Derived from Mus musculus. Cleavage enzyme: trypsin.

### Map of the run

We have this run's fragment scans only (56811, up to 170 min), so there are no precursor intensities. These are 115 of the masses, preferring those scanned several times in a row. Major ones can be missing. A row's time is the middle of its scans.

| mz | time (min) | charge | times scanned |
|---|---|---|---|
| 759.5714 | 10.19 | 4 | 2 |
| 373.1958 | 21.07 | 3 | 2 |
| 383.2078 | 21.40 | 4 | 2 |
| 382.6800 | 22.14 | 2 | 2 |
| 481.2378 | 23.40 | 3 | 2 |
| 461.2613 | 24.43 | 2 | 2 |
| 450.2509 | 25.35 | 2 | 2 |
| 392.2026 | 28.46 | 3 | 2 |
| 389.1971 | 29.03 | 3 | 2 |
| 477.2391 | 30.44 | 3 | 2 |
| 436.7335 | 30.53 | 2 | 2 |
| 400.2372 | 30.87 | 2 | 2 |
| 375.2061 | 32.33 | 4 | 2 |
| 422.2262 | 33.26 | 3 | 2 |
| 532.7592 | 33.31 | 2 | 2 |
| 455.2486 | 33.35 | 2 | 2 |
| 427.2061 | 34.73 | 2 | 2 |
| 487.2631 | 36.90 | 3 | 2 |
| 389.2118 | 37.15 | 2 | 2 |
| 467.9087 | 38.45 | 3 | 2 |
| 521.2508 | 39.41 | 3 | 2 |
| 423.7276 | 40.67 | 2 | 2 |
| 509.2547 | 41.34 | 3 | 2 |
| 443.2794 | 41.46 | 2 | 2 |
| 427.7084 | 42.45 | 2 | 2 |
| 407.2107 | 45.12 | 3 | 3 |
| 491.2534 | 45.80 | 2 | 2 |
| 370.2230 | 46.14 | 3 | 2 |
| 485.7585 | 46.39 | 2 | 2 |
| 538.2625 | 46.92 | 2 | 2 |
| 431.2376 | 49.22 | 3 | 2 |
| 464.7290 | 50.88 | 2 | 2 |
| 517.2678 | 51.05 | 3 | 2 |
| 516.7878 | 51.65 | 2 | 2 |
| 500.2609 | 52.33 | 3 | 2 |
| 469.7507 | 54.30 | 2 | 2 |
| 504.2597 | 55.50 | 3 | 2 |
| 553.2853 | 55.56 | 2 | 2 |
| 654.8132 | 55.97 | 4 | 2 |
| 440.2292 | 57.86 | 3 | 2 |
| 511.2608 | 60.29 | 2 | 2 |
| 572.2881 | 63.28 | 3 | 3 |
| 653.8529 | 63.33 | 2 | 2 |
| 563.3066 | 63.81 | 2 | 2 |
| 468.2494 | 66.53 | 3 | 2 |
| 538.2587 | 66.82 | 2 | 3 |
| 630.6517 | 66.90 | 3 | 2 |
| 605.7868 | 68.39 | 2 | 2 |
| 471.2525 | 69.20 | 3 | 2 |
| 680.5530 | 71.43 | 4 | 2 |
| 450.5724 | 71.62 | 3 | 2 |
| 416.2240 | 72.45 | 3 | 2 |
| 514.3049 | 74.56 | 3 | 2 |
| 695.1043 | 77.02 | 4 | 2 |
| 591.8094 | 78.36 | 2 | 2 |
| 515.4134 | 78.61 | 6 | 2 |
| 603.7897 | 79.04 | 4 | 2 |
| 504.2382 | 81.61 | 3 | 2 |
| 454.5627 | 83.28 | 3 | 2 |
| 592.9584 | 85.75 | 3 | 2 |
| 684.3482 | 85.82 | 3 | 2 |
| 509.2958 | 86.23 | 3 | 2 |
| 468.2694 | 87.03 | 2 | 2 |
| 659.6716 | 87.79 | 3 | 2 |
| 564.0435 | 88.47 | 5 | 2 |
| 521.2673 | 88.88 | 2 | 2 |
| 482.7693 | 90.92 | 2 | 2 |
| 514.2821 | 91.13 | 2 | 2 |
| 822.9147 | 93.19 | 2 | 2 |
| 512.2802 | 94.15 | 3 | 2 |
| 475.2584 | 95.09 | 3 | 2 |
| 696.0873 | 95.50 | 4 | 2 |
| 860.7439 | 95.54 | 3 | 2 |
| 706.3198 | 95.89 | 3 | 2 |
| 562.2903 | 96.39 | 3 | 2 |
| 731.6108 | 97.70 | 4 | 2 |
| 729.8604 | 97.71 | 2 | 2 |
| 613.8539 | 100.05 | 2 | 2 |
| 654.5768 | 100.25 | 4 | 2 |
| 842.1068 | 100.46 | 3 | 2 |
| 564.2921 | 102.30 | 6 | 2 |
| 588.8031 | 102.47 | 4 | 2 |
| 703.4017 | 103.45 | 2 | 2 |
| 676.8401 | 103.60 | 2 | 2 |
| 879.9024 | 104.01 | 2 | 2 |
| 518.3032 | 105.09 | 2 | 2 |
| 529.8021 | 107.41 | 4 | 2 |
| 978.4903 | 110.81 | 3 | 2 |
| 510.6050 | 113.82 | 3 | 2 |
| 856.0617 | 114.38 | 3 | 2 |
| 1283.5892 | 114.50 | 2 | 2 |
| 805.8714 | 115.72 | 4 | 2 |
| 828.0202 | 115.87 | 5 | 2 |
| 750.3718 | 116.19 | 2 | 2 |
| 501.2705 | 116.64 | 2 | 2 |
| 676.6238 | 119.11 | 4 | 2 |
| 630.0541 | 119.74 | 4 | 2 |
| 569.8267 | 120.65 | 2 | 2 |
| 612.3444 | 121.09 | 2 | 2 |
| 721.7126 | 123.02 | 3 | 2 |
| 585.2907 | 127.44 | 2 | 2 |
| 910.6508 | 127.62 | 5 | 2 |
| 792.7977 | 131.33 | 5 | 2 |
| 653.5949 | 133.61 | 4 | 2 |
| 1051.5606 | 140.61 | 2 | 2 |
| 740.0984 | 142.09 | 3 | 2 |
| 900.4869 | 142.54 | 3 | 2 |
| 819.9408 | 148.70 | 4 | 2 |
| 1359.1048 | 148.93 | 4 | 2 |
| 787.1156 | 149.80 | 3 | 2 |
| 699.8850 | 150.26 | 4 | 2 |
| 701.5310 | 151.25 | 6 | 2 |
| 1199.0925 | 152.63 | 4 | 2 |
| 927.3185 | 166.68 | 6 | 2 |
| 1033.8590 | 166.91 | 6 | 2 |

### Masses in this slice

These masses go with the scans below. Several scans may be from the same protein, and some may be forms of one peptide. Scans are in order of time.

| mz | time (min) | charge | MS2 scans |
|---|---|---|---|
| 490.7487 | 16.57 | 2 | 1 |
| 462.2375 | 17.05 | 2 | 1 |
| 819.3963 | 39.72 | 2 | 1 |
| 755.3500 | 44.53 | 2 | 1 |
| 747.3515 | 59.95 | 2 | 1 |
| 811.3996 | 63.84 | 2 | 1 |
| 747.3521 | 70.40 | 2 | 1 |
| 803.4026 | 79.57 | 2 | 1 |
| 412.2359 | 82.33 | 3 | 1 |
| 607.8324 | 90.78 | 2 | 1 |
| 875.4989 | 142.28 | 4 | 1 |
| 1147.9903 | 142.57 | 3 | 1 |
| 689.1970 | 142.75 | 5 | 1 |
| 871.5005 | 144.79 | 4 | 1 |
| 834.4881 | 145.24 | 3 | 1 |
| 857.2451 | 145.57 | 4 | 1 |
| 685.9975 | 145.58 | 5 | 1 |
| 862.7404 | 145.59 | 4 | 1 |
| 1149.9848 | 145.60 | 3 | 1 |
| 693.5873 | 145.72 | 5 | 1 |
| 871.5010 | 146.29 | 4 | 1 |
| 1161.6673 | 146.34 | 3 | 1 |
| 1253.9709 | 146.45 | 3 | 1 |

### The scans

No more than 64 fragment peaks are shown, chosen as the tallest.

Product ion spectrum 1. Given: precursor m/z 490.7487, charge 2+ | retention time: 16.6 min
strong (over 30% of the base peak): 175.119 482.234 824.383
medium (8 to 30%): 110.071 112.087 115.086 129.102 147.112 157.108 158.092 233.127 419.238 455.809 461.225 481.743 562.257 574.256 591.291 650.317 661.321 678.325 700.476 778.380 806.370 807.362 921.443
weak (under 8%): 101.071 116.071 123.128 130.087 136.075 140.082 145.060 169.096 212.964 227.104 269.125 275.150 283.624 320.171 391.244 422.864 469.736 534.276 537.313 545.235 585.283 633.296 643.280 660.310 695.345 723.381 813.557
Peak identities: 101.071 [Q immonium]; 112.087 [R-NH3 immonium]; 136.075 [Y immonium]; 157.108 [y1-H2O]; 158.092 [y1-NH3]; 175.119 [y1]; 320.171 [b2]; 391.244 [a3]; 419.238 [b3]; 481.743 [parent-H2O^2+]; 482.234 [parent-NH3^2+]; 545.235 [y4-NH3]; 562.257 [y4]; 574.256 [b4-NH3]; 591.291 [b4]; 660.310 [b5-H2O]; 661.321 [y5]; 678.325 [b5]; 778.380 [a6]; 806.370 [b6]; 807.362 [y6-NH3]; 824.383 [y6]
First choice: RYVD[Carbamidomethyl]SQR
Confidence in the match: moderate
Close rivals: none found

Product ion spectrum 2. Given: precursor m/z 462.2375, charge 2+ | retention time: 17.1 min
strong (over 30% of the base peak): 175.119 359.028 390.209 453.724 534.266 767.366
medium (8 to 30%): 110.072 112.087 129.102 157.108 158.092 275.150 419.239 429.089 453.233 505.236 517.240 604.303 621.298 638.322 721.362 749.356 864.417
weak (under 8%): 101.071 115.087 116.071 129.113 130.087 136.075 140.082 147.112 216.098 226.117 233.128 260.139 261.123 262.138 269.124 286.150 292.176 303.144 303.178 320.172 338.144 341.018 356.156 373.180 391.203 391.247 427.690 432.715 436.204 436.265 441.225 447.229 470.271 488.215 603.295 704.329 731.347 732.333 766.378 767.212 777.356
Peak identities: 101.071 [Q immonium]; 112.087 [R-NH3 immonium]; 129.113 [a1]; 136.075 [Y immonium]; 157.108 [y1-H2O]; 158.092 [y1-NH3]; 175.119 [y1]; 216.098 [SQ internal]; 286.150 [y2-NH3]; 292.176 [a2]; 303.144 [b2-NH3]; 303.178 [y2]; 320.172 [b2]; 373.180 [y3-NH3]; 390.209 [y3]; 391.247 [a3]; 419.239 [b3]; 453.233 [parent-H2O^2+]; 453.724 [parent-NH3^2+]; 505.236 [y4]; 517.240 [b4-NH3]; 534.266 [b4]; 604.303 [y5]; 621.298 [b5]; 721.362 [a6]; 731.347 [b6-H2O]; 732.333 [b6-NH3]; 749.356 [b6]; 767.366 [y6]
First choice: RYVDSQR
Confidence in the match: very strong
Close rivals: none found

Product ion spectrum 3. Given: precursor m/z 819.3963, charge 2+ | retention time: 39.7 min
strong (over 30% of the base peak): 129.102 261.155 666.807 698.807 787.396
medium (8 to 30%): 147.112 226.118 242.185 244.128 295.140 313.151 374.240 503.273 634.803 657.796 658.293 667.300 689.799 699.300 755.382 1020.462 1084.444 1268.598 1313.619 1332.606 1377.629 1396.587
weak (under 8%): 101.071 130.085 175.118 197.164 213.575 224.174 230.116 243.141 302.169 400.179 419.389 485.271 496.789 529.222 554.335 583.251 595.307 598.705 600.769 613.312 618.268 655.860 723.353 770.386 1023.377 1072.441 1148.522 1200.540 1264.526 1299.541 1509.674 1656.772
Peak identities: 101.071 [Q immonium]; 129.102 [y1-H2O]; 130.085 [y1-NH3]; 147.112 [y1]; 224.174 [b2-H2O]; 242.185 [b2]; 243.141 [y2-H2O]; 244.128 [y2-NH3]; 261.155 [y2]; 295.140 [PSQ-H2O internal]; 313.151 [PSQ internal]; 374.240 [y3]; 400.179 [PSQS internal]; 485.271 [y4-H2O]; 503.273 [y4]; 529.222 [PSQSE internal]; 554.335 [b5]; 666.807 [y12-CH4SO^2+]; 689.799 [y12-H2O^2+]; 698.807 [y12^2+]; 770.386 [b7]; 787.396 [parent-CH4SO^2+]; 1020.462 [y9-CH4SO]; 1084.444 [y9]; 1148.522 [y10-CH4SO]; 1200.540 [b11-CH4SO]; 1264.526 [b11]; 1299.541 [y11]; 1332.606 [y12-CH4SO]; 1377.629 [b12]; 1396.587 [y12]; 1509.674 [y13]
First choice: KLPSQSEM[Oxidation]M[Oxidation]AEINK
Confidence in the match: very strong
Close rivals: none found

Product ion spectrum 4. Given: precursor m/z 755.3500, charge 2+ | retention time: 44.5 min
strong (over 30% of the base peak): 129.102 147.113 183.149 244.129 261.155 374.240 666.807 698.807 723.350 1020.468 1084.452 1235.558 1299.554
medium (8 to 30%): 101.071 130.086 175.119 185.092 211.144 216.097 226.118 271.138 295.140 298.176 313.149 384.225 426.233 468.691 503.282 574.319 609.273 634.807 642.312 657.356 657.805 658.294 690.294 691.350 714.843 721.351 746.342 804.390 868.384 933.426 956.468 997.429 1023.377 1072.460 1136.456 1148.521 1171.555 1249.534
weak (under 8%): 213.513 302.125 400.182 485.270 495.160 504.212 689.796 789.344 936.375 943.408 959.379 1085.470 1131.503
Compared with scan 3, the neutral mass is about 128.09 Da lighter. The peaks in common include scan 3's y1, y2, y3, y4, y9, y11 and y12^2+. Moved by the same mass: scan 3's b5 to 426.233 (b4 here), b11 to 1136.456 (b10 here), b12 to 1249.534 (b11 here).
Peak identities: 101.071 [Q immonium]; 129.102 [y1-H2O]; 130.086 [y1-NH3]; 147.113 [y1]; 183.149 [a2]; 185.092 [PS internal]; 211.144 [b2]; 216.097 [SQ internal]; 244.129 [y2-NH3]; 261.155 [y2]; 295.140 [PSQ-H2O internal]; 298.176 [b3]; 313.149 [PSQ internal]; 374.240 [y3]; 400.182 [PSQS internal]; 426.233 [b4]; 485.270 [y4-H2O]; 495.160 [EM[Oxidation]M[Oxidation]A internal]; 503.282 [y4]; 574.319 [y5]; 642.312 [b6]; 657.356 [y6-CH4SO]; 666.807 [y12-CH4SO^2+]; 689.796 [y12-H2O^2+]; 690.294 [y12-NH3^2+]; 698.807 [y12^2+]; 721.351 [y6]; 723.350 [parent-CH4SO^2+]; 746.342 [parent-H2O^2+]; 789.344 [b7]; 804.390 [y7-CH4SO]; 868.384 [y7]; 936.375 [b8]; 997.429 [y8]; 1020.468 [y9-CH4SO]; 1072.460 [b10-CH4SO]; 1084.452 [y9]; 1136.456 [b10]; 1148.521 [y10-CH4SO]; 1235.558 [y11-CH4SO]; 1249.534 [b11]; 1299.554 [y11]
First choice: LPSQSEM[Oxidation]M[Oxidation]AEINK
Confidence in the match: very strong
Close rivals: none found

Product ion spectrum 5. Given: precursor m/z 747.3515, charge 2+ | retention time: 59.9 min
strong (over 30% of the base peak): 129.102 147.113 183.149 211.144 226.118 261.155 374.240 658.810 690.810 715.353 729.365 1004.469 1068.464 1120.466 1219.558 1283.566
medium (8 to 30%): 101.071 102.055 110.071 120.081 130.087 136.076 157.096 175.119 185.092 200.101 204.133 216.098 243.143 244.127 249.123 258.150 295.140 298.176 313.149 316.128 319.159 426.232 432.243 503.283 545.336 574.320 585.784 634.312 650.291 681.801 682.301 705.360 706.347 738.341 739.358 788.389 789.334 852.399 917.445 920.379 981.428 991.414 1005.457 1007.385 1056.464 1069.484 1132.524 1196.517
Relative to scan 4, this peptide measures about 16.00 Da lighter. Recurring here: that scan's b3, b4, b7, y1, y2, y3, y4 and y5. Shifted by that mass: that scan's b8 to 920.379, b10 to 1120.466, y6 to 705.360, y7 to 852.399, y8 to 981.428.
Peak identities: 101.071 [Q immonium]; 102.055 [E immonium]; 129.102 [y1-H2O]; 130.087 [y1-NH3]; 147.113 [y1]; 157.096 [PS-CO internal]; 183.149 [a2]; 185.092 [PS internal]; 211.144 [b2]; 216.098 [SQ internal]; 243.143 [y2-H2O]; 244.127 [y2-NH3]; 261.155 [y2]; 295.140 [PSQ-H2O internal]; 298.176 [b3]; 313.149 [PSQ internal]; 374.240 [y3]; 426.232 [b4]; 503.283 [y4]; 574.320 [y5]; 658.810 [y12-CH4SO^2+]; 681.801 [y12-H2O^2+]; 682.301 [y12-NH3^2+]; 690.810 [y12^2+]; 705.360 [y6]; 715.353 [parent-CH4SO^2+]; 738.341 [parent-H2O^2+]; 789.334 [b7]; 852.399 [y7]; 917.445 [y8-CH4SO]; 920.379 [b8]; 981.428 [y8]; 991.414 [b9]; 1004.469 [y9-CH4SO]; 1056.464 [b10-CH4SO]; 1068.464 [y9]; 1120.466 [b10]; 1132.524 [y10-CH4SO]; 1196.517 [y10]; 1219.558 [y11-CH4SO]; 1283.566 [y11]
First choice: LPSQSEM[Oxidation]MAEINK
Confidence in the match: strong
Close rivals: none found

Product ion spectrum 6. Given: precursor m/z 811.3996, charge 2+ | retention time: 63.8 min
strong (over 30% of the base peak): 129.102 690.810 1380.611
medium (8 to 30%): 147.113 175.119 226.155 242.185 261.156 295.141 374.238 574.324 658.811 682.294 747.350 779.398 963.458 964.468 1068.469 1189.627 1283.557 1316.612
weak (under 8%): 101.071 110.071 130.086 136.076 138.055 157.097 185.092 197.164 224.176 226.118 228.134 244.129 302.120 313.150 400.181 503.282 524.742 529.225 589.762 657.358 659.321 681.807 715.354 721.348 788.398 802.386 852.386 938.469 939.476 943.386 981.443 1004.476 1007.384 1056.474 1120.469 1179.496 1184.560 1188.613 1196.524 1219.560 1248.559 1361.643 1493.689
Compared with scan 3, the neutral mass is about 15.99 Da lighter. The peaks in common include scan 3's b2, y1, y2, y3 and y4. Moved by the same mass: scan 3's b11 to 1248.559, b12 to 1361.643, y9 to 1068.469, y11 to 1283.557, y12 to 1380.611.
Peak identities: 101.071 [Q immonium]; 129.102 [y1-H2O]; 130.086 [y1-NH3]; 147.113 [y1]; 157.097 [PS-CO internal]; 185.092 [PS internal]; 224.176 [b2-H2O]; 228.134 [IN internal]; 242.185 [b2]; 244.129 [y2-NH3]; 261.156 [y2]; 295.141 [PSQ-H2O internal]; 313.150 [PSQ internal]; 374.238 [y3]; 400.181 [PSQS internal]; 503.282 [y4]; 524.742 [b9^2+]; 529.225 [PSQSE internal]; 574.324 [y5]; 589.762 [y10-H2O^2+]; 657.358 [y6-CH4SO]; 658.811 [y12-CH4SO^2+]; 681.807 [y12-H2O^2+]; 682.294 [y12-NH3^2+]; 690.810 [y12^2+]; 715.354 [y13-CH4SO^2+]; 721.348 [y6]; 747.350 [y13^2+]; 779.398 [parent-CH4SO^2+]; 788.398 [y7-CH4SO]; 802.386 [parent-H2O^2+]; 852.386 [y7]; 981.443 [y8]; 1004.476 [y9-CH4SO]; 1068.469 [y9]; 1179.496 [y10-NH3]; 1184.560 [b11-CH4SO]; 1196.524 [y10]; 1219.560 [y11-CH4SO]; 1248.559 [b11]; 1283.557 [y11]; 1316.612 [y12-CH4SO]; 1361.643 [b12]; 1380.611 [y12]; 1493.689 [y13]
First choice: KLPSQSEMM[Oxidation]AEINK
Confidence in the match: strong
Close rivals: KLPSQSEM[Oxidation]MAEINK - very weak

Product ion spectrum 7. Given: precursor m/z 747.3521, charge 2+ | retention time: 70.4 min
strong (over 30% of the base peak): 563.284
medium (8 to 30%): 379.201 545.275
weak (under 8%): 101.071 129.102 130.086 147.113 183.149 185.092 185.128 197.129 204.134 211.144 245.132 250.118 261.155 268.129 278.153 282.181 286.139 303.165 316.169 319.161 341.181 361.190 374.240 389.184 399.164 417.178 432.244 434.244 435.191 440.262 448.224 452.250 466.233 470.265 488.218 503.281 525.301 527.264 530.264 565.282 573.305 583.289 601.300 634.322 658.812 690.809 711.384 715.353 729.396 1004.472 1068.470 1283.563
Same precursor as scan 5, but 10 min later. The peaks in common include that scan's b2, y1, y2, y3, y4, y9, y11 and y12^2+.
Peak identities: 101.071 [Q immonium]; 129.102 [y1-H2O]; 130.086 [y1-NH3]; 147.113 [y1]; 183.149 [a2]; 211.144 [b2]; 261.155 [y2]; 374.240 [y3]; 503.281 [y4]; 658.812 [y12-CH4SO^2+]; 690.809 [y12^2+]; 715.353 [parent-CH4SO^2+]; 1004.472 [y9-CH4SO]; 1068.470 [y9]; 1283.563 [y11]
First choice: LPSQSEM[Oxidation]MAEINK
Confidence in the match: weak
Close rivals: LPSQSEMM[Oxidation]AEINK - very weak

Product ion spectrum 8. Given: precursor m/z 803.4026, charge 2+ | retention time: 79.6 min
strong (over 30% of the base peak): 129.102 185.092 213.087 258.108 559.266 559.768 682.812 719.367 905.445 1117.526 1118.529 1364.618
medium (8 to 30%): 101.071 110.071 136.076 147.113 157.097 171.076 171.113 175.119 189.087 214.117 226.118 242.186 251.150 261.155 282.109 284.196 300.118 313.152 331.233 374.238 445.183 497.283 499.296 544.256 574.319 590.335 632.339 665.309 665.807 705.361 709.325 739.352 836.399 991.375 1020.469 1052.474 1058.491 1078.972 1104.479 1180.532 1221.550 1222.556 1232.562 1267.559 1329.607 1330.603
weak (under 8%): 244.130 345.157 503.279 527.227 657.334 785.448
Relative to scan 6, this peptide measures about 15.99 Da lighter. Recurring here: that scan's b2, y1, y2, y3, y4 and y5. Moved by the same mass: scan 6's b11 to 1232.562, y6 to 705.361, y7 to 836.399, y9 to 1052.474, y10 to 1180.532.
Peak identities: 101.071 [Q immonium]; 129.102 [y1-H2O]; 147.113 [y1]; 242.186 [b2]; 244.130 [y2-NH3]; 261.155 [y2]; 313.152 [PSQ internal]; 374.238 [y3]; 503.279 [y4]; 574.319 [y5]; 682.812 [y12^2+]; 705.361 [y6]; 739.352 [y13^2+]; 836.399 [y7]; 1052.474 [y9]; 1180.532 [y10]; 1232.562 [b11]; 1267.559 [y11]; 1364.618 [y12]
First choice: KLPSQSEMMAEINK
Confidence in the match: very strong
Close rivals: none found

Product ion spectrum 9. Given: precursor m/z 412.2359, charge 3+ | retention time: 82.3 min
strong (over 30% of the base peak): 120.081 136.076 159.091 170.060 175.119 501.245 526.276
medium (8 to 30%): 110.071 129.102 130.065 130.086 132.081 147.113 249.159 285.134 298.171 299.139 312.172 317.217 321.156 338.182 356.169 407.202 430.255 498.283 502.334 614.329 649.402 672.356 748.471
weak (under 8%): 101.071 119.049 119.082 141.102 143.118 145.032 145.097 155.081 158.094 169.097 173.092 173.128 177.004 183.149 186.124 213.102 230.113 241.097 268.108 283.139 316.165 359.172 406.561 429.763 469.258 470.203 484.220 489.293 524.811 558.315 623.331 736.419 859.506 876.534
Peak identities: 101.071 [Q immonium]; 120.081 [F immonium]; 129.102 [y1-H2O]; 130.086 [y1-NH3]; 147.113 [y1]; 159.091 [W immonium]; 317.217 [y3]; 359.172 [b3]; 406.561 [parent-NH3^3+]; 430.255 [y7-NH3^2+]; 470.203 [b4-NH3]; 489.293 [y8^2+]; 502.334 [y4]; 524.811 [y9^2+]; 649.402 [y5]; 748.471 [y6]; 859.506 [y7-NH3]; 876.534 [y7]
First choice: WATQVFK[Carbamidomethyl]GLK
Confidence in the match: moderate
Close rivals: none found

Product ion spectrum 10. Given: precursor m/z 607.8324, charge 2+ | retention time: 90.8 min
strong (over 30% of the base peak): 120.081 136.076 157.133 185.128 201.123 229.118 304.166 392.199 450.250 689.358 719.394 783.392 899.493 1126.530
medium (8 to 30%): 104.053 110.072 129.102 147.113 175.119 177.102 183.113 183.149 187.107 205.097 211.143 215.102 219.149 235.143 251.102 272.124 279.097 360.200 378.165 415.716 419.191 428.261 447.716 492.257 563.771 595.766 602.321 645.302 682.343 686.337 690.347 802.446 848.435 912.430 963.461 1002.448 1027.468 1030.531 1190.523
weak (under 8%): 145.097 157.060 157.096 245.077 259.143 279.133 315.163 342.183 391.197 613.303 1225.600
Peak identities: 104.053 [M immonium]; 157.133 [a2]; 175.119 [y1]; 185.128 [b2]; 342.183 [IMP internal]; 360.200 [y3]; 450.250 [y8^2+]; 602.321 [y5]; 689.358 [y6]; 802.446 [y7]; 899.493 [y8]; 1030.531 [y9]
First choice: AIMPISELQGR
Confidence in the match: very strong
Close rivals: none found

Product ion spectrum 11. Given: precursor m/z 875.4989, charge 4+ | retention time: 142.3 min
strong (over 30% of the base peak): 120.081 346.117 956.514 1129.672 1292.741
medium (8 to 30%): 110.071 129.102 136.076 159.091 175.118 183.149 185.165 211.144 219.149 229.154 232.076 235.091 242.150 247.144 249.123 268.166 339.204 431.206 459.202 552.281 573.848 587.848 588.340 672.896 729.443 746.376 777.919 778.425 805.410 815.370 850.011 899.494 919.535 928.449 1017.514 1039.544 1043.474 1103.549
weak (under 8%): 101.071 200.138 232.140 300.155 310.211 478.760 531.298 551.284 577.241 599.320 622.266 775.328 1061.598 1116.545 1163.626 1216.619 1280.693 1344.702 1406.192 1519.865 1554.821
Peak identities: 101.071 [Q immonium]; 120.081 [F immonium]; 175.118 [y1]; 219.149 [a2]; 232.140 [y2]; 242.150 [LGA internal]; 247.144 [b2]; 268.166 [PLG internal]; 339.204 [IQP internal]; 478.760 [y8^2+]; 551.284 [PPNLE internal]; 552.281 [y9^2+]; 599.320 [PLGAIM[Oxidation] internal]; 746.376 [y6]; 777.919 [y14^2+]; 778.425 [y14^2+ 13C]; 956.514 [y8]; 1039.544 [y9-CH4SO]; 1103.549 [y9]; 1216.619 [y10]; 1280.693 [y12-CH4SO]; 1344.702 [y12]; 1554.821 [y14]
First choice: VFPPNLEKPTLAIIGLIQPLGAIM[Oxidation]PISE[Carbamidomethyl]LQGR
Confidence in the match: very weak
Close rivals: none found

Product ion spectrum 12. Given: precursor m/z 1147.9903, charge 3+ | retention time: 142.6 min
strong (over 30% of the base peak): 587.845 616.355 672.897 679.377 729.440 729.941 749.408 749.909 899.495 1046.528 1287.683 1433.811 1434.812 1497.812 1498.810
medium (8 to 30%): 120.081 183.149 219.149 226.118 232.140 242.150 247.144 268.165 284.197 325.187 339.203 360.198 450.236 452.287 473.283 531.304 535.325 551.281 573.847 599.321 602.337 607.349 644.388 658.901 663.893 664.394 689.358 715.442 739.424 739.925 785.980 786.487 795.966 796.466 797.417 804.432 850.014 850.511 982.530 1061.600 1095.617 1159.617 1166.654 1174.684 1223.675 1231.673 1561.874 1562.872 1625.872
Relative to scan 10, the neutral mass is about 2227.30 Da heavier. Shared peaks include scan 10's y3, y6 and y8.
Peak identities: 120.081 [F immonium]; 219.149 [a2]; 232.140 [y2]; 242.150 [LGA internal]; 247.144 [b2]; 268.165 [PLG internal]; 284.197 [IIG internal]; 325.187 [PNL internal]; 339.203 [IQP internal]; 360.198 [y3]; 452.287 [LIQP internal]; 473.283 [y4]; 551.281 [PPNLE internal]; 599.321 [PLGAIM[Oxidation] internal]; 679.377 [PPNLEK internal]; 689.358 [y6]; 749.408 [y14^2+]; 749.909 [y14^2+ 13C]; 795.966 [b15^2+]; 796.466 [b15^2+ 13C]; 797.417 [b7]; 804.432 [y15-H2O^2+]; 899.495 [y8]; 982.530 [y9-CH4SO]; 1046.528 [y9]; 1095.617 [y10-CH4SO]; 1159.617 [y10]; 1166.654 [y11-CH4SO]; 1223.675 [y12-CH4SO]; 1287.683 [y12]; 1433.811 [y14-CH4SO]; 1434.812 [y14-CH4SO 13C]; 1497.812 [y14]; 1498.810 [y14 13C]; 1561.874 [y15-CH4SO]; 1562.872 [y15-CH4SO 13C]; 1625.872 [y15]
First choice: VFPPNLEKPTLAIIGLIQPLGAIM[Oxidation]PISELQGR
Confidence in the match: strong
Close rivals: none found

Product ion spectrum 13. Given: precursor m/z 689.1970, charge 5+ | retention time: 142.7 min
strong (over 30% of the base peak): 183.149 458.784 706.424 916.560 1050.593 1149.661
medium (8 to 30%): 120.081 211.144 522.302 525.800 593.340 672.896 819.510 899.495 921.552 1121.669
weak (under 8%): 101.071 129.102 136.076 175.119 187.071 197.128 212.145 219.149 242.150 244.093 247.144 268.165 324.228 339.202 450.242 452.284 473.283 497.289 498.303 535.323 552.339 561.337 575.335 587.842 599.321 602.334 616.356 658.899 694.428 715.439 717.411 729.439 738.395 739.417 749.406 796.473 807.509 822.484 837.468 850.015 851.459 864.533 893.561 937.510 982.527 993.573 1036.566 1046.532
Same neutral mass as scan 12, at another charge and at about the same time. The peaks in common include scan 12's b2, y4, y8, y9 and y14^2+.
Peak identities: 101.071 [Q immonium]; 120.081 [F immonium]; 175.119 [y1]; 219.149 [a2]; 247.144 [b2]; 473.283 [y4]; 717.411 [y14-CH4SO^2+]; 749.406 [y14^2+]; 899.495 [y8]; 982.527 [y9-CH4SO]; 1046.532 [y9]
First choice: VFPPNLEKPTLAIIGLIQPLGAIM[Oxidation]PISELQGR
Confidence in the match: weak
Close rivals: none found
Likely also present: IDLRPVLGEGVPILASFLR/3 at m/z 689.08, with 498.303 [b4]; 522.302 [y4]; 593.340 [y5]; 694.428 [b6]; 706.424 [y6]; 807.509 [b7]; 819.510 [y7]; 864.533 [b8]; 916.560 [y8]; 993.573 [b9]; 1050.593 [b10]; 1149.661 [b11]

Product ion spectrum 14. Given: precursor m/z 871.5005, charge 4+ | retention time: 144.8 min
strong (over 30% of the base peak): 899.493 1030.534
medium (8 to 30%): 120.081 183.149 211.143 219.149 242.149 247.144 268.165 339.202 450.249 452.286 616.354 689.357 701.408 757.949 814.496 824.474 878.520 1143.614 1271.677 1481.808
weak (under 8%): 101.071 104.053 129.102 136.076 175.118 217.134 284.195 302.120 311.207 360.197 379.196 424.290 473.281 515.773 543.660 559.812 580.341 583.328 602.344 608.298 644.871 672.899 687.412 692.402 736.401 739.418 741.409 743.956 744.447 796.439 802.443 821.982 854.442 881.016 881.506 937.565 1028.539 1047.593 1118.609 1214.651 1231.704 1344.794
Relative to scan 12, the neutral mass is about 41.02 Da heavier. The peaks in common include scan 12's b2, y3, y4, y6 and y8.
Peak identities: 101.071 [Q immonium]; 104.053 [M immonium]; 120.081 [F immonium]; 175.118 [y1]; 183.149 [PL-CO internal]; 211.143 [PL internal]; 219.149 [a2]; 242.149 [IQ internal]; 247.144 [b2]; 268.165 [PLG internal]; 284.195 [IIG internal]; 339.202 [IQP internal]; 360.197 [y3]; 450.249 [y8^2+]; 452.286 [LIQP internal]; 473.281 [y4]; 515.773 [y9^2+]; 583.328 [PLGAIM internal]; 608.298 [PPNLE[Carbamidomethyl] internal]; 689.357 [y6]; 736.401 [PPNLE[Carbamidomethyl]K internal]; 739.418 [b13^2+]; 741.409 [y14^2+]; 796.439 [y15-H2O^2+]; 802.443 [y7]; 824.474 [b15^2+]; 854.442 [b7]; 881.016 [b16^2+]; 899.493 [y8]; 937.565 [b17^2+]; 1030.534 [y9]; 1143.614 [y10]; 1214.651 [y11]; 1271.677 [y12]; 1481.808 [y14]
First choice: VFPPNLE[Carbamidomethyl]KPTLAIIGLIQPLGAIMPISELQGR
Confidence in the match: weak
Close rivals: VFPPNLEK[Carbamidomethyl]PTLAIIGLIQPLGAIMPISELQGR - very weak; [Carbamidomethyl]-VFPPNLEKPTLAIIGLIQPLGAIMPISELQGR - very weak

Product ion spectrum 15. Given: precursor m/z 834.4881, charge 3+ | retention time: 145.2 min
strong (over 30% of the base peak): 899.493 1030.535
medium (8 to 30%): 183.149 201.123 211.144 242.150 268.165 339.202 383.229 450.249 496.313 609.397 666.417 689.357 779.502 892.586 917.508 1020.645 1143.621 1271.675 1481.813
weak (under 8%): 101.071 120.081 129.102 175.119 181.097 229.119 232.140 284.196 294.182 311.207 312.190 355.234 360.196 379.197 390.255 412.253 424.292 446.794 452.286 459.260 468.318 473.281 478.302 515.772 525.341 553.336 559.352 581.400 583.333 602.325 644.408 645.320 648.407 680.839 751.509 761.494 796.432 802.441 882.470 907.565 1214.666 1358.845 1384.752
Against scan 10, this peptide measures about 1286.79 Da heavier. Recurring here: scan 10's y1, y3, y5, y6, y7, y8, y8^2+ and y9.
Peak identities: 101.071 [Q immonium]; 175.119 [y1]; 181.097 [b2-H2O]; 183.149 [PL-CO internal]; 201.123 [IS internal]; 211.144 [PL internal]; 232.140 [y2]; 242.150 [IQ internal]; 268.165 [PLG internal]; 284.196 [a3]; 294.182 [b3-H2O]; 312.190 [b3]; 339.202 [IQP internal]; 355.234 [a4]; 360.196 [y3]; 383.229 [b4]; 412.253 [GLIQ internal]; 450.249 [y8^2+]; 452.286 [LIQP internal]; 468.318 [a5]; 473.281 [y4]; 478.302 [b5-H2O]; 496.313 [b5]; 515.772 [y9^2+]; 581.400 [a6]; 602.325 [y5]; 609.397 [b6]; 648.407 [b7-H2O]; 666.417 [b7]; 689.357 [y6]; 751.509 [a8]; 761.494 [b8-H2O]; 779.502 [b8]; 796.432 [y15-H2O^2+]; 802.441 [y7]; 882.470 [y8-NH3]; 892.586 [b9]; 899.493 [y8]; 1020.645 [b10]; 1030.535 [y9]; 1143.621 [y10]; 1214.666 [y11]; 1271.675 [y12]; 1358.845 [b14]; 1384.752 [y13]; 1481.813 [y14]
First choice: PTLAIIGLIQPLGAIMPISELQGR
Confidence in the match: very strong
Close rivals: none found

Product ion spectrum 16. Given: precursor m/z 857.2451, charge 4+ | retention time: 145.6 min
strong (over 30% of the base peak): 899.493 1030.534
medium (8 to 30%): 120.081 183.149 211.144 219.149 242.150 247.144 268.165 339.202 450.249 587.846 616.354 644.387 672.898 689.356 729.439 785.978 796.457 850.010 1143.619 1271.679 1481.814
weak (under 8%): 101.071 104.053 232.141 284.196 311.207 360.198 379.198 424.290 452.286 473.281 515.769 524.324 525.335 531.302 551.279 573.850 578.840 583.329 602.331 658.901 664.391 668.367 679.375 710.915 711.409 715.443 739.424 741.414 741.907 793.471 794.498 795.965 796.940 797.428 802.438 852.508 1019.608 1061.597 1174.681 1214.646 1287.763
Against scan 12, the neutral mass is about 16.00 Da lighter. Shared peaks include scan 12's b2, b7, b15^2+, y2, y3, y4, y6 and y8. Shifted by that mass, divided by the ion's charge: that scan's y9 to 1030.534, y10 to 1143.619, y12 to 1271.679, y14 to 1481.814, y14^2+ to 741.414.
Peak identities: 101.071 [Q immonium]; 104.053 [M immonium]; 120.081 [F immonium]; 183.149 [PL-CO internal]; 211.144 [PL internal]; 219.149 [a2]; 232.141 [y2]; 242.150 [IQ internal]; 247.144 [b2]; 268.165 [PLG internal]; 284.196 [IIG internal]; 339.202 [IQP internal]; 360.198 [y3]; 450.249 [y8^2+]; 452.286 [LIQP internal]; 473.281 [y4]; 515.769 [y9^2+]; 551.279 [PPNLE internal]; 583.329 [PLGAIM internal]; 602.331 [y5]; 668.367 [b6]; 679.375 [PPNLEK internal]; 689.356 [y6]; 710.915 [b13^2+]; 741.414 [y14^2+]; 795.965 [b15^2+]; 797.428 [b7]; 802.438 [y7]; 852.508 [b16^2+]; 899.493 [y8]; 1030.534 [y9]; 1143.619 [y10]; 1214.646 [y11]; 1271.679 [y12]; 1481.814 [y14]
First choice: VFPPNLEKPTLAIIGLIQPLGAIMPISELQGR
Confidence in the match: very strong
Close rivals: none found

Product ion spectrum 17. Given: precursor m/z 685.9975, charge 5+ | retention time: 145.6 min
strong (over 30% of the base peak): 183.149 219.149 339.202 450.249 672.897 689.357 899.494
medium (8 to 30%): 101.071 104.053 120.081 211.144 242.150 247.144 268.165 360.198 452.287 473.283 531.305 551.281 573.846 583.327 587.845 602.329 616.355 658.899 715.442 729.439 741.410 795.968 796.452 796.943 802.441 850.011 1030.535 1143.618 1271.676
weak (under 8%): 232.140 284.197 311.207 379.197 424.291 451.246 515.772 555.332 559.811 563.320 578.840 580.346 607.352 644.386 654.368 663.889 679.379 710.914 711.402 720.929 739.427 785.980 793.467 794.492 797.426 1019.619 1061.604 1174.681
The same neutral mass as scan 16, at another charge and at about the same time. Recurring here: that scan's y7, y8, y8^2+, y9, y9^2+, y10, y12 and y14^2+.
Peak identities: 101.071 [Q immonium]; 104.053 [M immonium]; 120.081 [F immonium]; 183.149 [PL-CO internal]; 211.144 [PL internal]; 219.149 [a2]; 232.140 [y2]; 242.150 [IQ internal]; 247.144 [b2]; 268.165 [PLG internal]; 284.197 [IIG internal]; 339.202 [IQP internal]; 360.198 [y3]; 450.249 [y8^2+]; 452.287 [LIQP internal]; 473.283 [y4]; 515.772 [y9^2+]; 551.281 [PPNLE internal]; 583.327 [PLGAIM internal]; 602.329 [y5]; 654.368 [b12^2+]; 679.379 [PPNLEK internal]; 689.357 [y6]; 710.914 [b13^2+]; 741.410 [y14^2+]; 795.968 [b15^2+]; 802.441 [y7]; 899.494 [y8]; 1030.535 [y9]; 1143.618 [y10]; 1271.676 [y12]
First choice: VFPPNLEKPTLAIIGLIQPLGAIMPISELQGR
Confidence in the match: very strong
Close rivals: none found

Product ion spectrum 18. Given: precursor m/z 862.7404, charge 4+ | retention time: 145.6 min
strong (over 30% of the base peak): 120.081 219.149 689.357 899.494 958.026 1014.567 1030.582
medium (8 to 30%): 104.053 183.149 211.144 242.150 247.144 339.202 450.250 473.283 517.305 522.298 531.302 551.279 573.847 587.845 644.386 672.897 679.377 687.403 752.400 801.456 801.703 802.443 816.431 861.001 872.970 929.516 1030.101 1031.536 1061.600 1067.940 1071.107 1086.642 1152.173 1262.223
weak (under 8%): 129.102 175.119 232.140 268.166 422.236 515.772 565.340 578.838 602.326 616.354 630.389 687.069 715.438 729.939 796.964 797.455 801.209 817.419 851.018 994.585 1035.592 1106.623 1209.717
Peak identities: nothing assigned
First choice: unidentified

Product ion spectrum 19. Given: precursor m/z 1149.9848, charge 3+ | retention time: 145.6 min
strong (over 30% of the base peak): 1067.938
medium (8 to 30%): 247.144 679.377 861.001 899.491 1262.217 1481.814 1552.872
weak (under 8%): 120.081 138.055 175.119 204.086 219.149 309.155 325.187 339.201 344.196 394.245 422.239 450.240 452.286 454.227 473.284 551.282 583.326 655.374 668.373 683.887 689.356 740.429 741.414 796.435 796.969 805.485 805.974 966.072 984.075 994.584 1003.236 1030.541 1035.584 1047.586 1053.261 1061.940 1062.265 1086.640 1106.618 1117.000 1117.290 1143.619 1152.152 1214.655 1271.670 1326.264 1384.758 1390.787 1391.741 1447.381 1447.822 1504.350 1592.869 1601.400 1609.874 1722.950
Peak identities: nothing assigned
First choice: no peptide assigned

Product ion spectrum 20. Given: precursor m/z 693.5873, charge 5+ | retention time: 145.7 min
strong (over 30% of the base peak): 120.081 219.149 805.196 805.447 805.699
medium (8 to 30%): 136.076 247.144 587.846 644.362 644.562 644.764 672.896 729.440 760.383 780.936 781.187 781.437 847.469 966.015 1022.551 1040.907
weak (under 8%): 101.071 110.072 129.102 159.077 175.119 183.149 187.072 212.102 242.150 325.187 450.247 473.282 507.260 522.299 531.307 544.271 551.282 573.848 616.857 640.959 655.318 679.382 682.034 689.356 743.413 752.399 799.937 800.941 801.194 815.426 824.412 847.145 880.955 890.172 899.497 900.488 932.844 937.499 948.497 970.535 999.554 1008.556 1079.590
Peak identities: nothing assigned
First choice: none found

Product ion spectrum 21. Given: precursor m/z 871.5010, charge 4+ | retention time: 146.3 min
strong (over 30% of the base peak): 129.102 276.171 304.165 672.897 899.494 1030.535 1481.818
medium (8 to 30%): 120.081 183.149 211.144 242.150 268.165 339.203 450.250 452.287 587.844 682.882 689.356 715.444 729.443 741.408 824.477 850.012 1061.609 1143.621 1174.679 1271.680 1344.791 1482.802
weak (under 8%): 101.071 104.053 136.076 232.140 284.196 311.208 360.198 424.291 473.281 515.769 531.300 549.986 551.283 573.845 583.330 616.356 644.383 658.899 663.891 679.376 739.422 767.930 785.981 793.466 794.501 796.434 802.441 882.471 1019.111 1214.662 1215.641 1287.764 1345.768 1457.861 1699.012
Peak identities: 101.071 [Q immonium]; 104.053 [M immonium]; 120.081 [F immonium]; 129.102 [a1]; 183.149 [PL-CO internal]; 211.144 [PL internal]; 232.140 [y2]; 242.150 [IQ internal]; 268.165 [PLG internal]; 276.171 [a2]; 284.196 [IIG internal]; 304.165 [b2]; 339.203 [IQP internal]; 360.198 [y3]; 450.250 [y8^2+]; 452.287 [LIQP internal]; 473.281 [y4]; 515.769 [y9^2+]; 551.283 [PPNLE internal]; 583.330 [PLGAIM internal]; 679.376 [PPNLEK internal]; 682.882 [b12^2+]; 689.356 [y6]; 739.422 [b13^2+]; 741.408 [y14^2+]; 796.434 [y15-H2O^2+]; 802.441 [y7]; 824.477 [b15^2+]; 882.471 [y8-NH3]; 899.494 [y8]; 1030.535 [y9]; 1143.621 [y10]; 1214.662 [y11]; 1271.680 [y12]; 1481.818 [y14]
First choice: [Carbamidomethyl]-VFPPNLEKPTLAIIGLIQPLGAIMPISELQGR
Confidence in the match: very weak
Close rivals: none found

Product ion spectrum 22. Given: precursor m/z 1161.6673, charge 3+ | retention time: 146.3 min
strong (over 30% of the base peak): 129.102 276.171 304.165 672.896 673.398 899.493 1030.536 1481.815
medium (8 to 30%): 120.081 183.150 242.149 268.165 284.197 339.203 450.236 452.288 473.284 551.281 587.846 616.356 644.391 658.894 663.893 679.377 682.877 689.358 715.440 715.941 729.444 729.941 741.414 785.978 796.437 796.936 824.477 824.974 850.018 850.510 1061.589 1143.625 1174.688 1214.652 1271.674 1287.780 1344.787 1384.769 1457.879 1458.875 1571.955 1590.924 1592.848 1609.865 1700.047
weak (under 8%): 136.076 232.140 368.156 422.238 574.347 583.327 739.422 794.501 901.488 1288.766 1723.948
Compared with scan 16, the neutral mass is about 57.03 Da heavier. Shared peaks include scan 16's y6, y8, y9, y10, y11, y12, y14 and y14^2+. Moved by the same mass, divided by the ion's charge: that scan's b2 to 304.165, b13^2+ to 739.422, b15^2+ to 824.477.
Peak identities: 120.081 [F immonium]; 129.102 [a1]; 232.140 [y2]; 242.149 [IQ internal]; 268.165 [PLG internal]; 276.171 [a2]; 284.197 [IIG internal]; 304.165 [b2]; 339.203 [IQP internal]; 422.238 [PPNL internal]; 452.288 [LIQP internal]; 473.284 [y4]; 551.281 [PPNLE internal]; 583.327 [PLGAIM internal]; 679.377 [PPNLEK internal]; 682.877 [b12^2+]; 689.358 [y6]; 739.422 [b13^2+]; 741.414 [y14^2+]; 796.437 [y15-H2O^2+]; 796.936 [y15-NH3^2+]; 824.477 [b15^2+]; 824.974 [b15^2+ 13C]; 899.493 [y8]; 1030.536 [y9]; 1061.589 [b9-H2O]; 1143.625 [y10]; 1214.652 [y11]; 1271.674 [y12]; 1384.769 [y13]; 1481.815 [y14]; 1590.924 [b14]; 1592.848 [y15-NH3]; 1609.865 [y15]
First choice: [Carbamidomethyl]-VFPPNLEKPTLAIIGLIQPLGAIMPISELQGR
Confidence in the match: moderate
Close rivals: none found

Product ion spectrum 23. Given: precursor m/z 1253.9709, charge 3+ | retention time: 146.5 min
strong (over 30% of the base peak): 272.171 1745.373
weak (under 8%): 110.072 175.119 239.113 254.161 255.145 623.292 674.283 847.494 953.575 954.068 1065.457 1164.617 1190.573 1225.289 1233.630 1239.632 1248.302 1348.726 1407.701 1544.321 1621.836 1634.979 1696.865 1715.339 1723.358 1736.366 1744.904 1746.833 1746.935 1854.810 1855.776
Peak identities: 110.072 [H immonium]; 175.119 [y1]; 239.113 [b2]; 254.161 [y2-H2O]; 255.145 [y2-NH3]; 272.171 [y2]; 674.283 [b6]; 847.494 [y15^2+]; 953.575 [y17^2+]; 954.068 [y17^2+ 13C]; 1065.457 [b9]; 1248.302 [parent-NH3^3+]; 1736.366 [b31-NH3^2+]; 1744.904 [b31^2+]; 1854.810 [b16]
First choice: HTIQGDYIDTMEEIADLVGVRPNILPLVFTDPR and a sodium ion in place of a proton (+21.982 Da), position not fixed by the fragments
Confidence in the match: weak
Close rivals: none found

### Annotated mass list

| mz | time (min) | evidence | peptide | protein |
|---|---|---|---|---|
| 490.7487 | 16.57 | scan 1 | RYVD[Carbamidomethyl]SQR (uncertain) | Fmo5, if the peptide is right |
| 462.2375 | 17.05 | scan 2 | RYVDSQR | Fmo5 |
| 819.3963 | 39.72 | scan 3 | KLPSQSEM[Oxidation]M[Oxidation]AEINK | Fmo5 |
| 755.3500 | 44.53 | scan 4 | LPSQSEM[Oxidation]M[Oxidation]AEINK | Fmo5 |
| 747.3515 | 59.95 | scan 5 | LPSQSEM[Oxidation]MAEINK | Fmo5 |
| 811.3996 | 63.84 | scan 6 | KLPSQSEMM[Oxidation]AEINK (site uncertain) | Fmo5 |
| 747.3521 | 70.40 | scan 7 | LPSQSEM[Oxidation]MAEINK (site uncertain) | Fmo5 |
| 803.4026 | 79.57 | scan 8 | KLPSQSEMMAEINK | Fmo5 |
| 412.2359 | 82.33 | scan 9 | WATQVFK[Carbamidomethyl]GLK (uncertain) | Fmo5, if the peptide is right |
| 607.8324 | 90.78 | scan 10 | AIMPISELQGR | Fmo5 |
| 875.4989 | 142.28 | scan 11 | VFPPNLEKPTLAIIGLIQPLGAIM[Oxidation]PISE[Carbamidomethyl]LQGR (only a guess) | Fmo5, if the peptide is right |
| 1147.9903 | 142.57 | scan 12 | VFPPNLEKPTLAIIGLIQPLGAIM[Oxidation]PISELQGR | Fmo5 |
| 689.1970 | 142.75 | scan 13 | VFPPNLEKPTLAIIGLIQPLGAIM[Oxidation]PISELQGR (uncertain) | Fmo5, if the peptide is right |
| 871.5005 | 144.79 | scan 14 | VFPPNLE[Carbamidomethyl]KPTLAIIGLIQPLGAIMPISELQGR (uncertain) | Fmo5, if the peptide is right |
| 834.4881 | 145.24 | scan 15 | PTLAIIGLIQPLGAIMPISELQGR | Fmo5 |
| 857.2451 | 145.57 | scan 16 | VFPPNLEKPTLAIIGLIQPLGAIMPISELQGR | Fmo5 |
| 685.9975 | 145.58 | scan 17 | VFPPNLEKPTLAIIGLIQPLGAIMPISELQGR | Fmo5 |
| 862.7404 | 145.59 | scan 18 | unknown | - |
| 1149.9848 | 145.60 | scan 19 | unknown | - |
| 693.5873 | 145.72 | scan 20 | unknown | - |
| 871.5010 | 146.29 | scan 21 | [Carbamidomethyl]-VFPPNLEKPTLAIIGLIQPLGAIMPISELQGR (only a guess) | Fmo5, if the peptide is right |
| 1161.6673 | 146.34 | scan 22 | [Carbamidomethyl]-VFPPNLEKPTLAIIGLIQPLGAIMPISELQGR (uncertain) | Fmo5, if the peptide is right |
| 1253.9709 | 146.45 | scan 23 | HTIQGDYIDTMEEIADLVGVRPNILPLVFTDPR and a sodium ion in place of a proton (+21.982 Da), position not fixed by the fragments (only a guess) | Fmo5, if the peptide is right |

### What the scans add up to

- Scans 2, 3, 4, 5, 6, 7, 8, 10, 12, 15, 16 and 17: 6 peptides of Flavin-containing monooxygenase 5 (Fmo5, P97872). These scans cover residues 356-387, 398-411 and 419-425 of its 533 residues. Scans 1, 9, 11, 13, 14, 21, 22 and 23 may belong here too.